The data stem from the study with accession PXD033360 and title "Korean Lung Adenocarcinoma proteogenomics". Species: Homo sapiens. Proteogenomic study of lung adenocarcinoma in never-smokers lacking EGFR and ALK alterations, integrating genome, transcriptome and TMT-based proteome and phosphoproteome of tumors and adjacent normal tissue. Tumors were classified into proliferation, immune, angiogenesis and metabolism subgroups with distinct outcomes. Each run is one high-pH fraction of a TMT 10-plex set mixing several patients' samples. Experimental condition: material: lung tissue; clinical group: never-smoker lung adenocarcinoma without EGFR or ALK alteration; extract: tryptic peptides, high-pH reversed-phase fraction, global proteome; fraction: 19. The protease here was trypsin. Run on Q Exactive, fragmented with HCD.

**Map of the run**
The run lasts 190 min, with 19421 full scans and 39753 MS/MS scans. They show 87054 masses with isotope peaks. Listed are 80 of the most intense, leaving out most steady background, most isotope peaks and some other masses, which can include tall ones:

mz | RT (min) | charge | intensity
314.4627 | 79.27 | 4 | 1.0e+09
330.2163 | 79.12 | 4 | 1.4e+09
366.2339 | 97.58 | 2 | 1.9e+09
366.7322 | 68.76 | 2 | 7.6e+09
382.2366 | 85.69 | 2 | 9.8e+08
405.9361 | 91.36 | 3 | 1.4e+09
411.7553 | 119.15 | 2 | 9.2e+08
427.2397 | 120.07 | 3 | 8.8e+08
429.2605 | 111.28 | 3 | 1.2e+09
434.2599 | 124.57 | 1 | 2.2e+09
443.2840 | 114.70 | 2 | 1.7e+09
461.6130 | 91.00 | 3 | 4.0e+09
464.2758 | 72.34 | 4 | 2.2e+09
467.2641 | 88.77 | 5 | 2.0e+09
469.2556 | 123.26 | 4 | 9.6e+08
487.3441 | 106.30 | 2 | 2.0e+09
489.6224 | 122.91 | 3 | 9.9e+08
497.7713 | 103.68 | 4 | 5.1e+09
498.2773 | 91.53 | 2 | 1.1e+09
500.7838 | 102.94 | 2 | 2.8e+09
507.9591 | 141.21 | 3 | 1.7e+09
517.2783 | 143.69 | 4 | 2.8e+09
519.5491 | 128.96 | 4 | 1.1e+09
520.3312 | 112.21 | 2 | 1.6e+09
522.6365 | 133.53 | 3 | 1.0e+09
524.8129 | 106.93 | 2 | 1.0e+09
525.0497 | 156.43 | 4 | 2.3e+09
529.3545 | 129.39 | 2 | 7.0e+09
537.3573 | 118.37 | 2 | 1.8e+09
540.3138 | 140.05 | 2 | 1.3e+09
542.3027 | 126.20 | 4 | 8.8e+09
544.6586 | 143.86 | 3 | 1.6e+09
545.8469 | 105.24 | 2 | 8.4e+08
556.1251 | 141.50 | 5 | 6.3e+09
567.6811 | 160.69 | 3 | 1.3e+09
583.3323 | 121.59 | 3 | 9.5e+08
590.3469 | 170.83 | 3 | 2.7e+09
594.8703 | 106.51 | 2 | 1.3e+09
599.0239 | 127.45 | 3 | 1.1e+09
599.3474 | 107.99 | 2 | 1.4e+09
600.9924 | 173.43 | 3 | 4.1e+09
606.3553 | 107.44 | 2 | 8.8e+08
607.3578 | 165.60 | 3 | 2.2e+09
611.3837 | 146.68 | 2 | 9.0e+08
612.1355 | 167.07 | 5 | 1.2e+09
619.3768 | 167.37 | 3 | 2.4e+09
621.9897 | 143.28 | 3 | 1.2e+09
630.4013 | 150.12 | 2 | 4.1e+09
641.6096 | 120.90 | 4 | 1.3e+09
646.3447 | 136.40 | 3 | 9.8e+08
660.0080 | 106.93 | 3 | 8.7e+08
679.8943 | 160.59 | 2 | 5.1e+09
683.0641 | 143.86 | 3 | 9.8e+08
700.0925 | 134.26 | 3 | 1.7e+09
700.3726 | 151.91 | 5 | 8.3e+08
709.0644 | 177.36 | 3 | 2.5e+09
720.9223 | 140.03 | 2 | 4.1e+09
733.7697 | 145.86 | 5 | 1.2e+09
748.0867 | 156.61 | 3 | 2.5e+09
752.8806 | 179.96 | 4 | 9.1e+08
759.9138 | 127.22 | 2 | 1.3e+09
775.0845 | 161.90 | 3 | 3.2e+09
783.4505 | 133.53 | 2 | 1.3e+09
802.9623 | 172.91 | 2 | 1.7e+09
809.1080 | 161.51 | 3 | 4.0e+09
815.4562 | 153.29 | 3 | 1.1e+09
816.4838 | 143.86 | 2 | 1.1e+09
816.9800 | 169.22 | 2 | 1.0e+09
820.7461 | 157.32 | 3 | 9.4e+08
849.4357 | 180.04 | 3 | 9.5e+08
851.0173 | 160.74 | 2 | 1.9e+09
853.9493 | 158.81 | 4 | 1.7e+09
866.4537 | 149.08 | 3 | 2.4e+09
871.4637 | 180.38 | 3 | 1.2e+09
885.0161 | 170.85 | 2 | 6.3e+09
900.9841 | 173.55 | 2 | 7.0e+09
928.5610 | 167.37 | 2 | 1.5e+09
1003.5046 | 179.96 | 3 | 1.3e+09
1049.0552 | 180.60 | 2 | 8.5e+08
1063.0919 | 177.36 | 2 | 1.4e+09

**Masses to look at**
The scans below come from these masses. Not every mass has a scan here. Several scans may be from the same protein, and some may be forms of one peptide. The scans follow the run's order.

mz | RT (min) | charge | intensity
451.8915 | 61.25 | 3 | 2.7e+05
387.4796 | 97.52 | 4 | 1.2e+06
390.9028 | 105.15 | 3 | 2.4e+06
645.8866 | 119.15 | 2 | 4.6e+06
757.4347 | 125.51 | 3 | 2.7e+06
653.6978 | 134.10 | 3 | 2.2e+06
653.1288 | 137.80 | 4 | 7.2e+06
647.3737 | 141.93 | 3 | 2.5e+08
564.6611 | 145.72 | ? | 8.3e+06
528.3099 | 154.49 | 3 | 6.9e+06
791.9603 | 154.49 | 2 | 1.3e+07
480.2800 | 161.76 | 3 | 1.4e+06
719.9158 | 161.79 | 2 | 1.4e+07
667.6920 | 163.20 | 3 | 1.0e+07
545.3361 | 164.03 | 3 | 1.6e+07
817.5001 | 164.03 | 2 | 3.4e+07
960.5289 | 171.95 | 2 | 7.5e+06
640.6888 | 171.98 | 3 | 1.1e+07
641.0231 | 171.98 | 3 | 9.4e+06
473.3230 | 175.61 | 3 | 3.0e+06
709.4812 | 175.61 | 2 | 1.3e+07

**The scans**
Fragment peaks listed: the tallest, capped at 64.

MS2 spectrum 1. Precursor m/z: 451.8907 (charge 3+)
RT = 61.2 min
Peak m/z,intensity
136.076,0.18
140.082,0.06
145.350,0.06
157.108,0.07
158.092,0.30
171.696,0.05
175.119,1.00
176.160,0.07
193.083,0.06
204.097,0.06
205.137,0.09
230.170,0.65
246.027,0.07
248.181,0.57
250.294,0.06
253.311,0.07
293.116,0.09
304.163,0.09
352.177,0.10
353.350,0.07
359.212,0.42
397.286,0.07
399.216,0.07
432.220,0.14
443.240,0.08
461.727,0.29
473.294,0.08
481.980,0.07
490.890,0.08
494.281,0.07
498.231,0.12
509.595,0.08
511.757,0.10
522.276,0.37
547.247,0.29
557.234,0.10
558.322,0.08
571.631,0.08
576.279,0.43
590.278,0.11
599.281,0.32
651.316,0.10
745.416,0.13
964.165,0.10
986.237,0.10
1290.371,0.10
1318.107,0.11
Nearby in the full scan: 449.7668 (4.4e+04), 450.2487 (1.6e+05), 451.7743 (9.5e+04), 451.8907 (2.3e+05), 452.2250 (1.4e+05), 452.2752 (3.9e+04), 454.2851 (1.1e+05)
Assignments:
- y(1) +R, 175.119
- y(2) +E, 304.163
- y(3) +Q, 432.220
- y(4) +D, 547.247
- y(5)^2 +R, 352.177
- y(7)^2 +YE, 498.231
- b(1) +(tmt)-E, 359.212
- b(2) +Y, 522.276
- b(3) +E, 651.316
- b(5)^2 +RD, 461.727
- b(7)^2 +QE, 590.278
- y(1)-18, 157.108
- y(1)-17, 158.092
- a(2), 494.281
- int. YE, 293.116
- Y immonium, 136.076
- intact tag, 230.170
Match: (tmt)-EYERDQER 0.99
From: Regulator of nonsense transcripts 3B (UPF3B, Q9BZI7)

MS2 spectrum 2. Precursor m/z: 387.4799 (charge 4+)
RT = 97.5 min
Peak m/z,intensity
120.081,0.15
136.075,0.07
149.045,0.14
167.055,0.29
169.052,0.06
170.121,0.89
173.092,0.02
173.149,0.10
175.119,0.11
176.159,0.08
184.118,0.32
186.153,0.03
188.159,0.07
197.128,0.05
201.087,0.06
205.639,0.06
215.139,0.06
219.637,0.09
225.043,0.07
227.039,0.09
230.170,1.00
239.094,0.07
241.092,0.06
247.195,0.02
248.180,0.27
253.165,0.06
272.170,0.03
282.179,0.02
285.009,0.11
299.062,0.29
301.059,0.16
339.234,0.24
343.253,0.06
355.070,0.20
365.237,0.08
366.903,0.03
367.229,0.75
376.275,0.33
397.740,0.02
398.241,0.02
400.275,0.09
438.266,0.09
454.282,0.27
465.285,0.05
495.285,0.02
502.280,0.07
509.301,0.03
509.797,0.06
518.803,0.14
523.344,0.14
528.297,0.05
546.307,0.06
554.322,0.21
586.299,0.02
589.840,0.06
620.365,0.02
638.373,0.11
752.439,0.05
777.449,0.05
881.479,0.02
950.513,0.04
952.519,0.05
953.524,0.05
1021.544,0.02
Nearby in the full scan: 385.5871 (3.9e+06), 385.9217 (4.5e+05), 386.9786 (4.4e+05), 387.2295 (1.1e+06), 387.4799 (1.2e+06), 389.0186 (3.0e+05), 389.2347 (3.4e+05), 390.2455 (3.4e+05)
Assignments:
- y(1) +K(tmt), 376.275
- y(2) +F, 523.344
- y(3) +D, 638.373
- y(4)^2 +R, 397.740
- y(5)^2 +L, 454.282
- y(6)^2 +E, 518.803
- y(7)^2 +A, 554.322
- y(8)^2 +A, 589.840
- b(1) +(tmt)-H, 367.229
- b(1)^2, 184.118
- b(2) +A, 438.266
- b(2)^2, 219.637
- b(3) +A, 509.301
- y(3)-18, 620.365
- y(4)-17, 777.449
- y(6)-18^2, 509.797
- a(1), 339.234
- F immonium, 120.081
- intact tag, 230.170
- y(4)^2 iso1, 398.241
Match: (tmt)-HAAELRDFK(tmt) isolated at M+2 0.99
From: Olfactomedin-like protein 3 (OLFML3, Q9NRN5)

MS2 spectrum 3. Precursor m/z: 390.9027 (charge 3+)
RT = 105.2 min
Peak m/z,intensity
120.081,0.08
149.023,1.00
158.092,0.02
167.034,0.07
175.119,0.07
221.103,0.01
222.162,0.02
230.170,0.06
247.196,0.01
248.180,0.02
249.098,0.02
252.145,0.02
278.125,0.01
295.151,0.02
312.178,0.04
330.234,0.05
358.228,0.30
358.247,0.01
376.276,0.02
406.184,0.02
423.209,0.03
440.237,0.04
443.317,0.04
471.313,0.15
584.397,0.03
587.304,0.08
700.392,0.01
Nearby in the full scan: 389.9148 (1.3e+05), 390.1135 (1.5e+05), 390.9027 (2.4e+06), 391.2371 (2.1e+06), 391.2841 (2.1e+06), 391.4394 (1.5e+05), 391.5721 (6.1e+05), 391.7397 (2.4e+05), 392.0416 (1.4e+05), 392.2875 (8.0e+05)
Assignments:
- y(1) +R, 175.119
- y(2) +H, 312.178
- y(3) +Q, 440.237
- y(4) +F, 587.304
- y(5) +L, 700.392
- b(1) +(tmt)-Q, 358.228
- b(2) +I, 471.313
- b(3) +L, 584.397
- y(1)-17, 158.092
- y(2)-17, 295.151
- y(3)-17, 423.209
- a(1), 330.234
- a(2), 443.317
- F immonium, 120.081
- intact tag, 230.170
Match: (tmt)-QILFQHR 0.99
From: E3 UFM1-protein ligase 1 (UFL1, O94874)

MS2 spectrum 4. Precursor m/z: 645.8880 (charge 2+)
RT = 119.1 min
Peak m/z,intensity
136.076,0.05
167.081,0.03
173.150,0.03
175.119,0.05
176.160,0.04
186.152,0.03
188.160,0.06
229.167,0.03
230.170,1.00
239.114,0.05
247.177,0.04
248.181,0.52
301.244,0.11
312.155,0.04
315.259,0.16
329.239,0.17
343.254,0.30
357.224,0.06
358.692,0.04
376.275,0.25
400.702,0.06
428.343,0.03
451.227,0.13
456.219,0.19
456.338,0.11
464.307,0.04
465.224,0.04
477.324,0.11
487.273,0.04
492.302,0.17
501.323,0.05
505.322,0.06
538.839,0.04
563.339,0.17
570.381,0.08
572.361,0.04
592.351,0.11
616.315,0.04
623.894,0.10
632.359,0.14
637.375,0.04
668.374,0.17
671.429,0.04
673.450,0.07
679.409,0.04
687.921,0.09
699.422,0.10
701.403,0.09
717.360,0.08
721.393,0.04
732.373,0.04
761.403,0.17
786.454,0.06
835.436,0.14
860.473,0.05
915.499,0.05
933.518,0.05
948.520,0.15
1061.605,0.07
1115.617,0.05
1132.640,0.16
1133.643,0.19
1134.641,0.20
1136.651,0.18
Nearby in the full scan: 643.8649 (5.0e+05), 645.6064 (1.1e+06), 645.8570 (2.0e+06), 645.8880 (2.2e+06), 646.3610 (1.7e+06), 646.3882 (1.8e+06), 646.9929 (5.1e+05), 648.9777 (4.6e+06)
Assignments:
- y(1) +K(tmt), 376.275
- y(2) +E, 505.322
- y(3) +S, 592.351
- y(4) +E, 721.393
- y(5) +N, 835.436
- y(6) +L, 948.520
- b(1) +(tmt)-L, 343.254
- b(2) +L, 456.338
- b(3) +N, 570.381
- b(4) +E, 699.422
- b(5) +S, 786.454
- b(6) +E, 915.499
- a(1), 315.259
- a(2), 428.343
- a(4), 671.429
- parent-17^2, 637.375
- intact tag, 230.170
Match: (tmt)-LLNESEK(tmt) 0.99
From: Small kinetochore-associated protein (KNSTRN, Q9Y448) (or a close relative)

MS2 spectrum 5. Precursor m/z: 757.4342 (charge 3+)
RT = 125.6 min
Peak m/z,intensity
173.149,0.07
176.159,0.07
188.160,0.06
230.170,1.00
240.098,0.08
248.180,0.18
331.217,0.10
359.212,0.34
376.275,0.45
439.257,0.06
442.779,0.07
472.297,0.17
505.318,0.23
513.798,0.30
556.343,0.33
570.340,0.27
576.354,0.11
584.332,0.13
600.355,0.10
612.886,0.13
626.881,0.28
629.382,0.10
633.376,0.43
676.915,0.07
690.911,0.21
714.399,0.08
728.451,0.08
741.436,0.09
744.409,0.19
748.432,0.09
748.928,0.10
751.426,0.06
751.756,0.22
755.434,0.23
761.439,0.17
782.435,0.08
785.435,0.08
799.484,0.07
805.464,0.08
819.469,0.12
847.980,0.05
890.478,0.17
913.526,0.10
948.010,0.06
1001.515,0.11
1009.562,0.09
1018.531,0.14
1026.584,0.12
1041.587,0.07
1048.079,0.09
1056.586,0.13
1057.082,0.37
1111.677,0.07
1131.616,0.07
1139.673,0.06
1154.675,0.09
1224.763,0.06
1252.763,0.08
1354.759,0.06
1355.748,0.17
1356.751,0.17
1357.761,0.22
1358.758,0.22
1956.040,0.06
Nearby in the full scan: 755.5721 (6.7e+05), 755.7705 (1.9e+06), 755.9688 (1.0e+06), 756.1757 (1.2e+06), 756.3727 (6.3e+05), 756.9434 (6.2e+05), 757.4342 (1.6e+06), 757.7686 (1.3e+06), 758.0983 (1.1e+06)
Assignments:
- y(1) +K(tmt), 376.275
- y(2) +E, 505.318
- y(3) +A, 576.354
- y(4) +G, 633.376
- y(5) +Q, 761.439
- y(6) +E, 890.478
- y(7) +Q, 1018.531
- y(8) +L, 1131.616
- y(10) +NL, 1358.758
- y(14)^2, 913.526
- b(8), 1026.584
- b(8)^2, 513.798
- b(9) +L, 1139.673
- b(9)^2, 570.340
- b(10) +L, 1252.763
- b(10)^2, 626.881
- b(11)^2 +Q, 690.911
- b(12)^2 +E, 755.434
- b(13)^2 +Q, 819.469
- b(14)^2 +G, 847.980
- b(16)^2 +AE, 948.010
- y(5)-17, 744.409
- y(7)-17, 1001.515
- b(4)-17, 584.332
- b(6)-17, 782.435
- b(8)-17, 1009.562
- a(9), 1111.677
- a(10), 1224.763
- parent-18^3, 751.426
- parent-17^3, 751.756
- intact tag, 230.170
Match: (tmt)-SAGRPTINLLQEQGAEK(tmt) 0.99
From: Deoxyribonuclease TATDN3 (TATDN3, Q17R31)

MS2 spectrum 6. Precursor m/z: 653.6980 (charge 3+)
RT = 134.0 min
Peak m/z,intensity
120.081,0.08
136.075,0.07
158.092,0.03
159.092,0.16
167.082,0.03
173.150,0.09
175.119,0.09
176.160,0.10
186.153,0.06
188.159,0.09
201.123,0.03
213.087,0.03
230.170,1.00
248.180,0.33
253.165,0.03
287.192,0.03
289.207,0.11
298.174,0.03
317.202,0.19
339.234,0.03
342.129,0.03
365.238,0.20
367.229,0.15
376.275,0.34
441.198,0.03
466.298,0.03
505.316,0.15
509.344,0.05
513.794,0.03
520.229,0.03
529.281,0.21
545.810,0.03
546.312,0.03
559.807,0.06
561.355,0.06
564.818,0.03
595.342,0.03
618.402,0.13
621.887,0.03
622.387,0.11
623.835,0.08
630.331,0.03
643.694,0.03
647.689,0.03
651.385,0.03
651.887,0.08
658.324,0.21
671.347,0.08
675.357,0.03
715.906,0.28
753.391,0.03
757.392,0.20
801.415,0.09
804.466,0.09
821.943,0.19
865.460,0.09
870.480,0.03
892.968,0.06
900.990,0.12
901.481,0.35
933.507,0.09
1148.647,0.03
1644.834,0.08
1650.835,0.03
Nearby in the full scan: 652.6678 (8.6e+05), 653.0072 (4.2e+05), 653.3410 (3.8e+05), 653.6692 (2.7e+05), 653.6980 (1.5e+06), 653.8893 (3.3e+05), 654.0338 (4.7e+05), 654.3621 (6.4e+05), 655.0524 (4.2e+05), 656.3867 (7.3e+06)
Assignments:
- y(1) +K(tmt), 376.275
- y(2) +E, 505.316
- y(2)^2, 253.165
- y(3) +L, 618.402
- y(5) +GE, 804.466
- y(6) +E, 933.507
- y(9)^2 +VLR, 651.385
- y(10)^2 +E, 715.906
- y(12)^2 +PD, 821.943
- b(1) +(tmt)-S, 317.202
- b(3) +PD, 529.281
- b(4) +E, 658.324
- b(5) +V, 757.392
- b(6) +L, 870.480
- b(7)^2 +R, 513.794
- b(10)^2 +EGE, 671.347
- a(1), 289.207
- a(4), 630.331
- parent-18^3, 647.689
- int. PDE, 342.129
- int. PDEV, 441.198
- intact tag, 230.170
Match: (tmt)-SPDEVLREGELEK(tmt) 0.99
From: Pleckstrin homology-like domain family A member 2 (PHLDA2, Q53GA4)

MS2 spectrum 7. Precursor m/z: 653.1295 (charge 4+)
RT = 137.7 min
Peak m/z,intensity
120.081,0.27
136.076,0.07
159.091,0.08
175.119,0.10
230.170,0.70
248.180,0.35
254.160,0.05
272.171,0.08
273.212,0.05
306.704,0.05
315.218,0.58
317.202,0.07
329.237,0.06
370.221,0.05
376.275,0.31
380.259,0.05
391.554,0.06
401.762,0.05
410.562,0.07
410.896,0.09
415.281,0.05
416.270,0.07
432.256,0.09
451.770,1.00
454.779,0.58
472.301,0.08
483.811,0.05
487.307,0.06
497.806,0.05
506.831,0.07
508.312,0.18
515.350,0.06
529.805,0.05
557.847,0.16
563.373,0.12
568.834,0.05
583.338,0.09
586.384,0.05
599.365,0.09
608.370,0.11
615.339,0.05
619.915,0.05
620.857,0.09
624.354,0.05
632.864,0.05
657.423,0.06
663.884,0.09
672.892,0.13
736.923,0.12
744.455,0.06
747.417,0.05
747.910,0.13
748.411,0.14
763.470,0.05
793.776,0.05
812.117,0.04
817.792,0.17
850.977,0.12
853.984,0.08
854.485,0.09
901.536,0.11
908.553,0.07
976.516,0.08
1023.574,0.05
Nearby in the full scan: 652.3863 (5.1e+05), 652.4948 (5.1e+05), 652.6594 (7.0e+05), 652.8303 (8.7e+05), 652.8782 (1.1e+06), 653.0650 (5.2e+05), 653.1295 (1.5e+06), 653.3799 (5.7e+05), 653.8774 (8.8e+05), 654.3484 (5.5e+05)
Assignments:
- y(1) +K(tmt), 376.275
- y(6), 908.553
- y(6)^2, 454.779
- y(7) +D, 1023.574
- y(8)^2 +I, 568.834
- y(9)^2 +Q, 632.864
- y(11)^2 +TE, 747.910
- y(13)^2 +IV, 853.984
- b(4)^2, 451.770
- b(5)^2 +I, 508.312
- b(6)^2 +V, 557.847
- b(7)^2 +T, 608.370
- b(8)^2 +E, 672.892
- b(9)^2 +Q, 736.923
- b(11)^2 +ID, 850.977
- y(2)-17, 515.350
- y(3)-17, 586.384
- y(4)-17, 657.423
- y(5)-17, 744.455
- y(9)-17^2, 624.354
- b(7)-18^2, 599.365
- b(8)-18^2, 663.884
- a(1), 273.212
- int. K(tmt)E, 487.307
- F immonium, 120.081
- intact tag, 230.170
- y(11)^2 iso1, 748.411
- y(13)^2 iso1, 854.485
Match: (tmt)-AK(tmt)EDIVTEQIDFSAARK(tmt) isolated at M+1 0.99
From: PALM2-AKAP2 fusion protein (PALM2AKAP2, Q9Y2D5)

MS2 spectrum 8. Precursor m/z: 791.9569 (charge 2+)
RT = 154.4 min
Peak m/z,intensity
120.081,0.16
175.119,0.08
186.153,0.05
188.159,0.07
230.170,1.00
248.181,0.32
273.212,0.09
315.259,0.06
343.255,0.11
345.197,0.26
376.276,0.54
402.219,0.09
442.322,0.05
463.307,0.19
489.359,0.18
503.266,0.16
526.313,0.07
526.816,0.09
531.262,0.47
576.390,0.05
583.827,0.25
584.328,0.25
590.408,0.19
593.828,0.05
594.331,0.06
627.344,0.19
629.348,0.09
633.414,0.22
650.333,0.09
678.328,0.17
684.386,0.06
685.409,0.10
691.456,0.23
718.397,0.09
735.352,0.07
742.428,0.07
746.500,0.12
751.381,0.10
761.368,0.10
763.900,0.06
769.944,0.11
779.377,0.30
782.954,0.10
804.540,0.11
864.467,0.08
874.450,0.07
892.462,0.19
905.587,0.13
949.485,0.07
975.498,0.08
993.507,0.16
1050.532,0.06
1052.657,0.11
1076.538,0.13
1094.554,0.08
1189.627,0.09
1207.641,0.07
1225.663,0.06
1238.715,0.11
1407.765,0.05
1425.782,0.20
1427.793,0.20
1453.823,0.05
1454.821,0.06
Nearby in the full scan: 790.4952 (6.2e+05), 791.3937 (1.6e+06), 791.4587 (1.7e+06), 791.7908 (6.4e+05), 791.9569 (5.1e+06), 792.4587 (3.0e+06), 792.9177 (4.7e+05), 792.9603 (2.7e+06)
Assignments:
- y(1) +K(tmt), 376.276
- y(2) +L, 489.359
- y(3) +T, 590.408
- y(4) +T, 691.456
- y(5) +L, 804.540
- y(6) +T, 905.587
- y(7) +F, 1052.657
- y(9) +GE, 1238.715
- b(1) +(tmt)-D, 345.197
- b(2) +G, 402.219
- b(3) +E, 531.262
- b(4) +F, 678.328
- b(5) +T, 779.377
- b(6) +L, 892.462
- b(7) +T, 993.507
- b(8) +T, 1094.554
- b(9) +L, 1207.641
- b(5)-18, 761.368
- b(6)-18, 874.450
- b(7)-18, 975.498
- b(8)-18, 1076.538
- b(9)-18, 1189.627
- a(3), 503.266
- a(4), 650.333
- a(5), 751.381
- a(6), 864.467
- parent-18^2, 782.954
- F immonium, 120.081
- intact tag, 230.170
Match: (tmt)-DGEFTLTTLK(tmt) 0.99
From: PALM2-AKAP2 fusion protein (PALM2AKAP2, Q9Y2D5)

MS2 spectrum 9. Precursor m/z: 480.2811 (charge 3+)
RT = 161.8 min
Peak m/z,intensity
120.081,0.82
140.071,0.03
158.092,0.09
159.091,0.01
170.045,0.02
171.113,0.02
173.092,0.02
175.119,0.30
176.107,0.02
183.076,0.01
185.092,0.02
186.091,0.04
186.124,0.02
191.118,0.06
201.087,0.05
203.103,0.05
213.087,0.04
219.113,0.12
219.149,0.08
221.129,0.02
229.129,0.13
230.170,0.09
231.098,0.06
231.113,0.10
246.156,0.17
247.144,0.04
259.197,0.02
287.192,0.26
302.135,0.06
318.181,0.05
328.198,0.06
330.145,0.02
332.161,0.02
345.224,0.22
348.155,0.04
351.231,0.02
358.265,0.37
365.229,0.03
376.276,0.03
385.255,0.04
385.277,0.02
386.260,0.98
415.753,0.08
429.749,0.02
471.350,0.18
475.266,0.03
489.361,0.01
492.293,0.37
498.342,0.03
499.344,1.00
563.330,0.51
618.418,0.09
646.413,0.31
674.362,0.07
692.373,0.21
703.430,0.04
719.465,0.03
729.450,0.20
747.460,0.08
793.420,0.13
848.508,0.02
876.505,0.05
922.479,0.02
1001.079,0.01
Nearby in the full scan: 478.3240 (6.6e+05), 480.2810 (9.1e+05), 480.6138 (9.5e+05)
Assignments:
- y(1) +R, 175.119
- y(2) +A, 246.156
- y(3) +V, 345.224
- y(4) +F, 492.293
- y(5) +A, 563.330
- y(6) +E, 692.373
- y(7) +T, 793.420
- b(1) +(tmt)-G, 287.192
- b(2) +V, 386.260
- b(3) +I, 499.344
- b(4) +F, 646.413
- b(5) +T, 747.460
- b(6) +E, 876.505
- y(1)-17, 158.092
- y(2)-17, 229.129
- y(3)-17, 328.198
- y(4)-17, 475.266
- y(6)-18, 674.362
- y(8)-18, 922.479
- b(5)-18, 729.450
- a(1), 259.197
- a(2), 358.265
- a(3), 471.350
- a(4), 618.418
- a(5), 719.465
- a(6), 848.508
- int. VA, 171.113
- int. EA-28, 173.092
- int. EA-18, 183.076
- int. AF-28, 191.118
- int. EA, 201.087
- int. TE-28, 203.103
- int. TE-18, 213.087
- int. AF, 219.113
- int. FV-28, 219.149
- int. TE, 231.098
- int. FV, 247.144
- int. TEA, 302.135
- int. AFV, 318.181
- int. EAF-18, 330.145
- int. EAF, 348.155
- F immonium, 120.081
- intact tag, 230.170
Match: (tmt)-GVIFTEAFVAR 0.99
From: E3 UFM1-protein ligase 1 (UFL1, O94874)

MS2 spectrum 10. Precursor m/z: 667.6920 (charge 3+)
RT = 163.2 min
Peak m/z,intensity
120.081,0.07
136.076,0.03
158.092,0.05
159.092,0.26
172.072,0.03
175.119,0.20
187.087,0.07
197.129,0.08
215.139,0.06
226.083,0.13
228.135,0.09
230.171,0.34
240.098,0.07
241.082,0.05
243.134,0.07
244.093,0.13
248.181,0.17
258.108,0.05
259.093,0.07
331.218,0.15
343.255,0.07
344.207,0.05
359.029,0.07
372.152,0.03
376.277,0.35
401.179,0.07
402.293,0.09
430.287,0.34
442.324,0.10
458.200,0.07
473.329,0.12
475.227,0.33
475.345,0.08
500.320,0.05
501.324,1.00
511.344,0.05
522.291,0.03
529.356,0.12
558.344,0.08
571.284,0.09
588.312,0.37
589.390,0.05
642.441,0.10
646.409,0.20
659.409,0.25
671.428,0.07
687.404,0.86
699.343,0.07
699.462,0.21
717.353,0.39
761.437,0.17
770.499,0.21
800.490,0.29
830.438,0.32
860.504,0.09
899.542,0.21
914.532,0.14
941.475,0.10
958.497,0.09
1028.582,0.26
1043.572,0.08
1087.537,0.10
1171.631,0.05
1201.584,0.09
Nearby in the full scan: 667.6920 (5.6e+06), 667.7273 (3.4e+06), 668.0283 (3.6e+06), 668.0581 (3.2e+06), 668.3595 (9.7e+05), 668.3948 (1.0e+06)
Assignments:
- y(1) +R, 175.119
- y(4) +GNE, 475.227
- y(5) +L, 588.312
- y(6) +E, 717.353
- y(7) +L, 830.438
- y(8) +Q, 958.497
- y(9) +E, 1087.537
- y(10) +N, 1201.584
- b(1) +(tmt)-T, 331.218
- b(2) +V, 430.287
- b(3) +A, 501.324
- b(4) +W, 687.404
- b(5) +L, 800.490
- b(6) +N, 914.532
- b(7) +E, 1043.572
- b(8) +Q, 1171.631
- y(1)-17, 158.092
- y(3)-17, 401.179
- y(4)-17, 458.200
- y(5)-17, 571.284
- y(6)-18, 699.343
- y(8)-17, 941.475
- a(2), 402.293
- a(3), 473.329
- a(4), 659.409
- int. GN, 172.072
- int. LE-28, 215.139
- int. NE-18, 226.083
- int. LN, 228.135
- int. EQ-18, 240.098
- int. LE, 243.134
- int. NE, 244.093
- int. EQ, 258.108
- int. NEQ, 372.152
- W immonium, 159.092
- intact tag, 230.171
Match: (tmt)-TVAWLNEQLELGNER 0.99
From: Dual specificity protein phosphatase 6 (DUSP6, Q16828)

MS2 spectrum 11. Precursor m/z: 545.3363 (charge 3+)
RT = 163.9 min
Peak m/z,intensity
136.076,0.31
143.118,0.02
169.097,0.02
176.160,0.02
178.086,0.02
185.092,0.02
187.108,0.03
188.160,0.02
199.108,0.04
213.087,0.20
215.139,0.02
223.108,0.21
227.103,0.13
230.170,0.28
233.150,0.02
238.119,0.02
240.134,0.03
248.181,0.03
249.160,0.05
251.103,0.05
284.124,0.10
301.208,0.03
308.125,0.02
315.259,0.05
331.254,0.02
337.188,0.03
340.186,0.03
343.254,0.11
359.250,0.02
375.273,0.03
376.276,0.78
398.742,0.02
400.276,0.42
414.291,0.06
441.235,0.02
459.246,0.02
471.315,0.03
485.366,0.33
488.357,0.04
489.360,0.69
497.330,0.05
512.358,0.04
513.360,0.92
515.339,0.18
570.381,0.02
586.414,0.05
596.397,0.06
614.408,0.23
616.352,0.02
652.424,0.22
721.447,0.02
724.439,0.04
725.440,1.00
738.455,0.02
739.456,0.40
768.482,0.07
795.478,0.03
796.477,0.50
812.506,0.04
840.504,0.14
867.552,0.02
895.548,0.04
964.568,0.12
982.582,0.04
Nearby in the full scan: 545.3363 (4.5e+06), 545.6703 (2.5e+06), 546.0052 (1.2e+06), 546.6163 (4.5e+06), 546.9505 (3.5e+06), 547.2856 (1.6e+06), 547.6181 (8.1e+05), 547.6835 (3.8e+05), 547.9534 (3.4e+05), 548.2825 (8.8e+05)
Assignments:
- y(1) +K(tmt), 376.276
- y(2) +I, 489.360
- y(3) +Y, 652.424
- y(4) +S, 739.456
- b(1) +(tmt)-L, 343.254
- b(2) +G, 400.276
- b(3) +I, 513.360
- b(5) +PD, 725.440
- b(6) +A, 796.477
- b(7) +V, 895.548
- b(8) +S, 982.582
- y(1)-17, 359.250
- y(4)-18, 721.447
- b(8)-18, 964.568
- a(1), 315.259
- a(3), 485.366
- a(6), 768.482
- a(7), 867.552
- int. VS-18, 169.097
- int. PD-28, 185.092
- int. VS, 187.108
- int. PD, 213.087
- int. SY-28, 223.108
- int. SY, 251.103
- int. PDA, 284.124
- Y immonium, 136.076
- intact tag, 230.170
Match: (tmt)-LGIPDAVSYIK(tmt) 0.99
From: E3 UFM1-protein ligase 1 (UFL1, O94874)

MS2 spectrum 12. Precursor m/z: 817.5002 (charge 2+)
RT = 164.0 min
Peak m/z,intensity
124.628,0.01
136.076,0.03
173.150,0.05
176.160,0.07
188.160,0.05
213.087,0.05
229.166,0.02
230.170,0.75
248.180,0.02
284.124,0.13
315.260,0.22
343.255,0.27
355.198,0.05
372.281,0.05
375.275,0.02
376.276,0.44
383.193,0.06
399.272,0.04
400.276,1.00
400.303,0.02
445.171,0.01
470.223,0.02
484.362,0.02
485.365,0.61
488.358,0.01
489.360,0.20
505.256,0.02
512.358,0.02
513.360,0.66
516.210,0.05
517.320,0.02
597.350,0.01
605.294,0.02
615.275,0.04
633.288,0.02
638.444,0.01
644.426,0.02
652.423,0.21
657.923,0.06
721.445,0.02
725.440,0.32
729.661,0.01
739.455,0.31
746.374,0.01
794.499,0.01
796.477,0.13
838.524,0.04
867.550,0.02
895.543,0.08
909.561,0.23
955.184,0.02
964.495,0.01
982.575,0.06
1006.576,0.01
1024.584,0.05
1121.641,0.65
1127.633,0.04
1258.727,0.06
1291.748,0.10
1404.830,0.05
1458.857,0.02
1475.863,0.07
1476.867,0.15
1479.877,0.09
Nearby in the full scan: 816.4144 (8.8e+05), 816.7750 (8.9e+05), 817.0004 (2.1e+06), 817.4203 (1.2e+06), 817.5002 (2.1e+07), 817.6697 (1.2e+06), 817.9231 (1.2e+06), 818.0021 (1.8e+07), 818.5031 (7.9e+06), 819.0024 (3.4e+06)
The same neutral mass as scan 11, in a different charge state and at about the same time. The peaks in common include scan 11's b(5), b(6), b(7), b(8), y(1), y(2), y(3) and y(4).
Assignments:
- y(1) +K(tmt), 376.276
- y(2) +I, 489.360
- y(3) +Y, 652.423
- y(4) +S, 739.455
- y(5) +V, 838.524
- y(6) +A, 909.561
- y(7) +D, 1024.584
- y(8) +P, 1121.641
- y(10) +GI, 1291.748
- b(1) +(tmt)-L, 343.255
- b(2) +G, 400.276
- b(3) +I, 513.360
- b(5) +PD, 725.440
- b(6) +A, 796.477
- b(7) +V, 895.543
- b(8) +S, 982.575
- b(10) +YI, 1258.727
- y(4)-18, 721.445
- y(7)-18, 1006.576
- b(9)-18, 1127.633
- a(1), 315.260
- a(2), 372.281
- a(3), 485.365
- a(7), 867.550
- int. PD, 213.087
- int. PDA, 284.124
- int. GIPD, 383.193
- int. PDAVS, 470.223
- int. PDAVSY, 633.288
- Y immonium, 136.076
- intact tag, 230.170
Match: (tmt)-LGIPDAVSYIK(tmt) 0.99
From: E3 UFM1-protein ligase 1 (UFL1, O94874)

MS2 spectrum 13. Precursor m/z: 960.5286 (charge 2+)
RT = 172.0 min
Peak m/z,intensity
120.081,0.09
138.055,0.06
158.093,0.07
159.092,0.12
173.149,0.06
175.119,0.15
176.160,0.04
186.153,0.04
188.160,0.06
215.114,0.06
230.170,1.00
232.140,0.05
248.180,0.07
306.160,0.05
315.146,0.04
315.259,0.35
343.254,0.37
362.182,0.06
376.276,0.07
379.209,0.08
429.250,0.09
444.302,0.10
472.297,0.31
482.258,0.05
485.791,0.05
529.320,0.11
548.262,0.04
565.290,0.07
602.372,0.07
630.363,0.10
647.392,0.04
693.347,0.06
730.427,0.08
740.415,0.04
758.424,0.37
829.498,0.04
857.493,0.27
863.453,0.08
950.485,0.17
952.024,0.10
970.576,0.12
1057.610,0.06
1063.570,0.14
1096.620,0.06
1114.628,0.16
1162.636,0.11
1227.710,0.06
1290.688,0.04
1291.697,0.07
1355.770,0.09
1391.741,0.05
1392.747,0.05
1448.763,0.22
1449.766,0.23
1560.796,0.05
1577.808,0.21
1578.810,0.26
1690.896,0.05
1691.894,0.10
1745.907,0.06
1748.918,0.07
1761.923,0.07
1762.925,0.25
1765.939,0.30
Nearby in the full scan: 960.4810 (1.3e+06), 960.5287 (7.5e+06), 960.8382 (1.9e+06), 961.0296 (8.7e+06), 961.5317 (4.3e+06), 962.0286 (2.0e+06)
Assignments:
- y(1) +R, 175.119
- y(2) +G, 232.140
- y(3) +F, 379.209
- y(4) +W, 565.290
- y(5) +Q, 693.347
- y(7) +GI, 863.453
- y(8) +S, 950.485
- y(9) +L, 1063.570
- y(10) +V, 1162.636
- y(11) +Q, 1290.688
- y(12) +T, 1391.741
- y(13) +G, 1448.763
- y(14) +E, 1577.808
- b(1) +(tmt)-I, 343.254
- b(2) +E, 472.297
- b(3) +G, 529.320
- b(4) +T, 630.363
- b(5) +Q, 758.424
- b(6) +V, 857.493
- b(7) +L, 970.576
- b(8) +S, 1057.610
- b(9) +G, 1114.628
- b(10) +I, 1227.710
- b(11) +Q, 1355.770
- y(1)-17, 158.093
- y(2)-17, 215.114
- y(3)-17, 362.182
- y(4)-17, 548.262
- b(5)-18, 740.415
- b(9)-18, 1096.620
- a(1), 315.259
- a(2), 444.302
- a(4), 602.372
- a(5), 730.427
- a(6), 829.498
- parent-17^2, 952.024
- int. QW, 315.146
- F immonium, 120.081
- W immonium, 159.092
- intact tag, 230.170
- y(12) iso1, 1392.747
- y(13) iso1, 1449.766
- y(14) iso1, 1578.810
Match: (tmt)-IEGTQVLSGIQWFGR 0.99
From: Integrin alpha-L (ITGAL, P20701)

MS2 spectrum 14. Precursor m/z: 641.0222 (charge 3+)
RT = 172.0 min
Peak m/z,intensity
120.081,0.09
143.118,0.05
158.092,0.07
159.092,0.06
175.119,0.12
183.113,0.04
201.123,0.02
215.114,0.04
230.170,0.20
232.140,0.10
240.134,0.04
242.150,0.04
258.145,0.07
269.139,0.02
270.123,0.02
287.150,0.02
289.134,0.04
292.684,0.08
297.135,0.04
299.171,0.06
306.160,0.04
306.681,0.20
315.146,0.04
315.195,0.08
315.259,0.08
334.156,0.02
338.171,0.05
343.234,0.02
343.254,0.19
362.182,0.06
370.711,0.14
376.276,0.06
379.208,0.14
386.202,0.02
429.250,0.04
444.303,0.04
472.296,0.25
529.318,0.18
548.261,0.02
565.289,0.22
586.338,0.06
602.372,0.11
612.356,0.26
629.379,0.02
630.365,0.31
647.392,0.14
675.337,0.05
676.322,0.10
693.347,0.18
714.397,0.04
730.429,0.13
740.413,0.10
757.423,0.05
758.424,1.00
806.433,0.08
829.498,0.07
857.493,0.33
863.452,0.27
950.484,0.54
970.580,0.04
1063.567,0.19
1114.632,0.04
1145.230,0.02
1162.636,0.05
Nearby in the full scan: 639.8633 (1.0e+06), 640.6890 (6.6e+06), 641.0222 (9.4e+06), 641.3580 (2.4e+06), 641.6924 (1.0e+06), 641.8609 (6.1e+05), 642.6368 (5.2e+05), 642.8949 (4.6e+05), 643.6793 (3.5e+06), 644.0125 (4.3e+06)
Assignments:
- y(1) +R, 175.119
- y(2) +G, 232.140
- y(3) +F, 379.208
- y(4) +W, 565.289
- y(5) +Q, 693.347
- y(6) +I, 806.433
- y(7) +G, 863.452
- y(8) +S, 950.484
- y(9) +L, 1063.567
- y(10) +V, 1162.636
- b(1) +(tmt)-I, 343.254
- b(2) +E, 472.296
- b(3) +G, 529.318
- b(4) +T, 630.365
- b(5) +Q, 758.424
- b(6) +V, 857.493
- b(7) +L, 970.580
- b(9) +SG, 1114.632
- y(1)-17, 158.092
- y(2)-17, 215.114
- y(3)-17, 362.182
- y(4)-17, 548.261
- y(5)-17, 676.322
- b(4)-18, 612.356
- b(5)-18, 740.413
- a(1), 315.259
- a(2), 444.303
- a(4), 602.372
- a(5), 730.429
- a(6), 829.498
- int. LS-18, 183.113
- int. LS, 201.123
- int. LSG-18, 240.134
- int. IQ, 242.150
- int. LSG, 258.145
- int. QW-28, 287.150
- int. GIQ, 299.171
- int. WF-28, 306.160
- int. QW, 315.146
- int. WF, 334.156
- int. GTQV, 386.202
- F immonium, 120.081
- W immonium, 159.092
- intact tag, 230.170
Match: (tmt)-IEGTQVLSGIQWFGR isolated at M+1 0.99
From: Integrin alpha-L (ITGAL, P20701)

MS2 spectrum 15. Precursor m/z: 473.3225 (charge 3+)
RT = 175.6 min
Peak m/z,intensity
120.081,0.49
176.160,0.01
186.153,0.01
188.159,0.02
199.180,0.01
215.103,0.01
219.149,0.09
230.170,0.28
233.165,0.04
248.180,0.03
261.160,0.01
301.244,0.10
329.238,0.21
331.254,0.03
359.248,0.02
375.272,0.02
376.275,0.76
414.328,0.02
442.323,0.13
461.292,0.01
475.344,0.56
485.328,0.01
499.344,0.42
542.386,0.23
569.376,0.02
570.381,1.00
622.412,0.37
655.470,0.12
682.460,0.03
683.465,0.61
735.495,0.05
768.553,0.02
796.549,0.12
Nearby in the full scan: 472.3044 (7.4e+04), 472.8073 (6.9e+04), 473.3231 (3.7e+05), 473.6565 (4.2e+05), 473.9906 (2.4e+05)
Assignments:
- y(1) +K(tmt), 376.275
- y(2) +V, 475.344
- y(3) +F, 622.412
- y(4) +L, 735.495
- b(1) +(tmt)-V, 329.238
- b(2) +L, 442.323
- b(3) +G, 499.344
- b(4) +A, 570.381
- b(5) +L, 683.465
- b(6) +L, 796.549
- y(1)-17, 359.248
- a(1), 301.244
- a(2), 414.328
- a(4), 542.386
- a(5), 655.470
- a(6), 768.553
- int. LF-28, 233.165
- int. LF, 261.160
- F immonium, 120.081
- intact tag, 230.170
Match: (tmt)-VLGALLFVK(tmt) 0.99
From: Trafficking protein particle complex subunit 5 (TRAPPC5, Q8IUR0)

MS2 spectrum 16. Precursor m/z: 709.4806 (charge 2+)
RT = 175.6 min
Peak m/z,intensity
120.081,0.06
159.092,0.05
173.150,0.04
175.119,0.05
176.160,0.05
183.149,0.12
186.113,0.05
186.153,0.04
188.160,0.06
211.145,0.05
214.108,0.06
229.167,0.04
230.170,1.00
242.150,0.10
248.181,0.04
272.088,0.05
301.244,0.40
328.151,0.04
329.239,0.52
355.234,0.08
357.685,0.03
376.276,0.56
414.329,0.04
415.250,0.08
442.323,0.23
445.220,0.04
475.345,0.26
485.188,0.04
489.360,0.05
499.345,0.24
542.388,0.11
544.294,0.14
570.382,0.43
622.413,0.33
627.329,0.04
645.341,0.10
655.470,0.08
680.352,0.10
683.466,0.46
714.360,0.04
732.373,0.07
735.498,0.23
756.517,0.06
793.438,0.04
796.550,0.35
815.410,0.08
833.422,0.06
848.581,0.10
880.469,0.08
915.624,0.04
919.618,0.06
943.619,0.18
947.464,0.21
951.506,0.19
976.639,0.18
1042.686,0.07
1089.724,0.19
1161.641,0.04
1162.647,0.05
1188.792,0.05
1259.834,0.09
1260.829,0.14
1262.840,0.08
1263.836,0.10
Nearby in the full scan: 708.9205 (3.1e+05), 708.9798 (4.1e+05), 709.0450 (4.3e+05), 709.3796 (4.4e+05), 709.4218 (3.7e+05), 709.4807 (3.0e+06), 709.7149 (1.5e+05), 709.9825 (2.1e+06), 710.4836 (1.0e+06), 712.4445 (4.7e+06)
Same neutral mass as scan 15, at another charge and at about the same time. Shared peaks include scan 15's b(3), b(4), b(5), b(6), y(1), y(2), y(3) and y(4).
Assignments:
- y(1) +K(tmt), 376.276
- y(2) +V, 475.345
- y(3) +F, 622.413
- y(4) +L, 735.498
- y(5) +L, 848.581
- y(6) +A, 919.618
- y(7) +G, 976.639
- y(8) +L, 1089.724
- b(1) +(tmt)-V, 329.239
- b(2) +L, 442.323
- b(3) +G, 499.345
- b(4) +A, 570.382
- b(5) +L, 683.466
- b(6) +L, 796.550
- b(7) +F, 943.619
- b(8) +V, 1042.686
- a(1), 301.244
- a(2), 414.329
- a(4), 542.388
- a(5), 655.470
- a(7), 915.624
- int. LGA, 242.150
- int. LGAL, 355.234
- F immonium, 120.081
- intact tag, 230.170
Match: (tmt)-VLGALLFVK(tmt) 0.99
From: Trafficking protein particle complex subunit 5 (TRAPPC5, Q8IUR0)

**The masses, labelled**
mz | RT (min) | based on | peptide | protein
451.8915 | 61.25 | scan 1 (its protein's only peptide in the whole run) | (tmt)-EYERDQER | UPF3B (rests on one peptide)
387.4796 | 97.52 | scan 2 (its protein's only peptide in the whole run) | (tmt)-HAAELRDFK(tmt) isolated at M+2 | OLFML3 (rests on one peptide)
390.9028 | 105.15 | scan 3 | (tmt)-QILFQHR | UFL1
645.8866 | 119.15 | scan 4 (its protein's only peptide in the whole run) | (tmt)-LLNESEK(tmt) | KNSTRN (or a close relative) (rests on one peptide)
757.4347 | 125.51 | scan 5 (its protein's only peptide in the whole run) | (tmt)-SAGRPTINLLQEQGAEK(tmt) | TATDN3 (rests on one peptide)
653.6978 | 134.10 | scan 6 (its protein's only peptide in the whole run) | (tmt)-SPDEVLREGELEK(tmt) | PHLDA2 (rests on one peptide)
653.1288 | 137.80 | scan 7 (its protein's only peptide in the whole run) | (tmt)-AK(tmt)EDIVTEQIDFSAARK(tmt) isolated at M+1 | PALM2AKAP2 (rests on one peptide)
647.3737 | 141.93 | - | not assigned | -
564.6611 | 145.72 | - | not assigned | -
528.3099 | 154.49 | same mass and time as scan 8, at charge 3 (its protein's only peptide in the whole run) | (tmt)-DGEFTLTTLK(tmt) | PALM2AKAP2 (rests on one peptide)
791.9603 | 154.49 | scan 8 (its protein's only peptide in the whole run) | (tmt)-DGEFTLTTLK(tmt) | PALM2AKAP2 (rests on one peptide)
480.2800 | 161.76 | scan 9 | (tmt)-GVIFTEAFVAR | UFL1
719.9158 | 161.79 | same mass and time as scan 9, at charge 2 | (tmt)-GVIFTEAFVAR | UFL1
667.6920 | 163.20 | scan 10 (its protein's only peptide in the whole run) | (tmt)-TVAWLNEQLELGNER | DUSP6 (rests on one peptide)
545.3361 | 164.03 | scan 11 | (tmt)-LGIPDAVSYIK(tmt) | UFL1
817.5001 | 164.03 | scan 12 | (tmt)-LGIPDAVSYIK(tmt) | UFL1
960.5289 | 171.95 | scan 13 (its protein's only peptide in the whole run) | (tmt)-IEGTQVLSGIQWFGR | ITGAL (rests on one peptide)
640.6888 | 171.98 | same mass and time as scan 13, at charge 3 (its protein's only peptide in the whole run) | (tmt)-IEGTQVLSGIQWFGR | ITGAL (rests on one peptide)
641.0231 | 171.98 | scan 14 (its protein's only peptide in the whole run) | (tmt)-IEGTQVLSGIQWFGR isolated at M+1 | ITGAL (rests on one peptide)
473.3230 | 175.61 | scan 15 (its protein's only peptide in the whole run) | (tmt)-VLGALLFVK(tmt) | TRAPPC5 (rests on one peptide)
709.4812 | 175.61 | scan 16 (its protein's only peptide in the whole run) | (tmt)-VLGALLFVK(tmt) | TRAPPC5 (rests on one peptide)

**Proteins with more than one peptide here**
- Scans 3, 9, 11 and 12: 3 peptides of E3 UFM1-protein ligase 1 (UFL1, O94874). These scans cover residues 175-185, 275-285 and 663-669 of its 794 residues.
- Scans 7 and 8: 2 peptides of PALM2-AKAP2 fusion protein (PALM2AKAP2, Q9Y2D5). These scans cover residues 396-405 and 543-559 of its 1103 residues.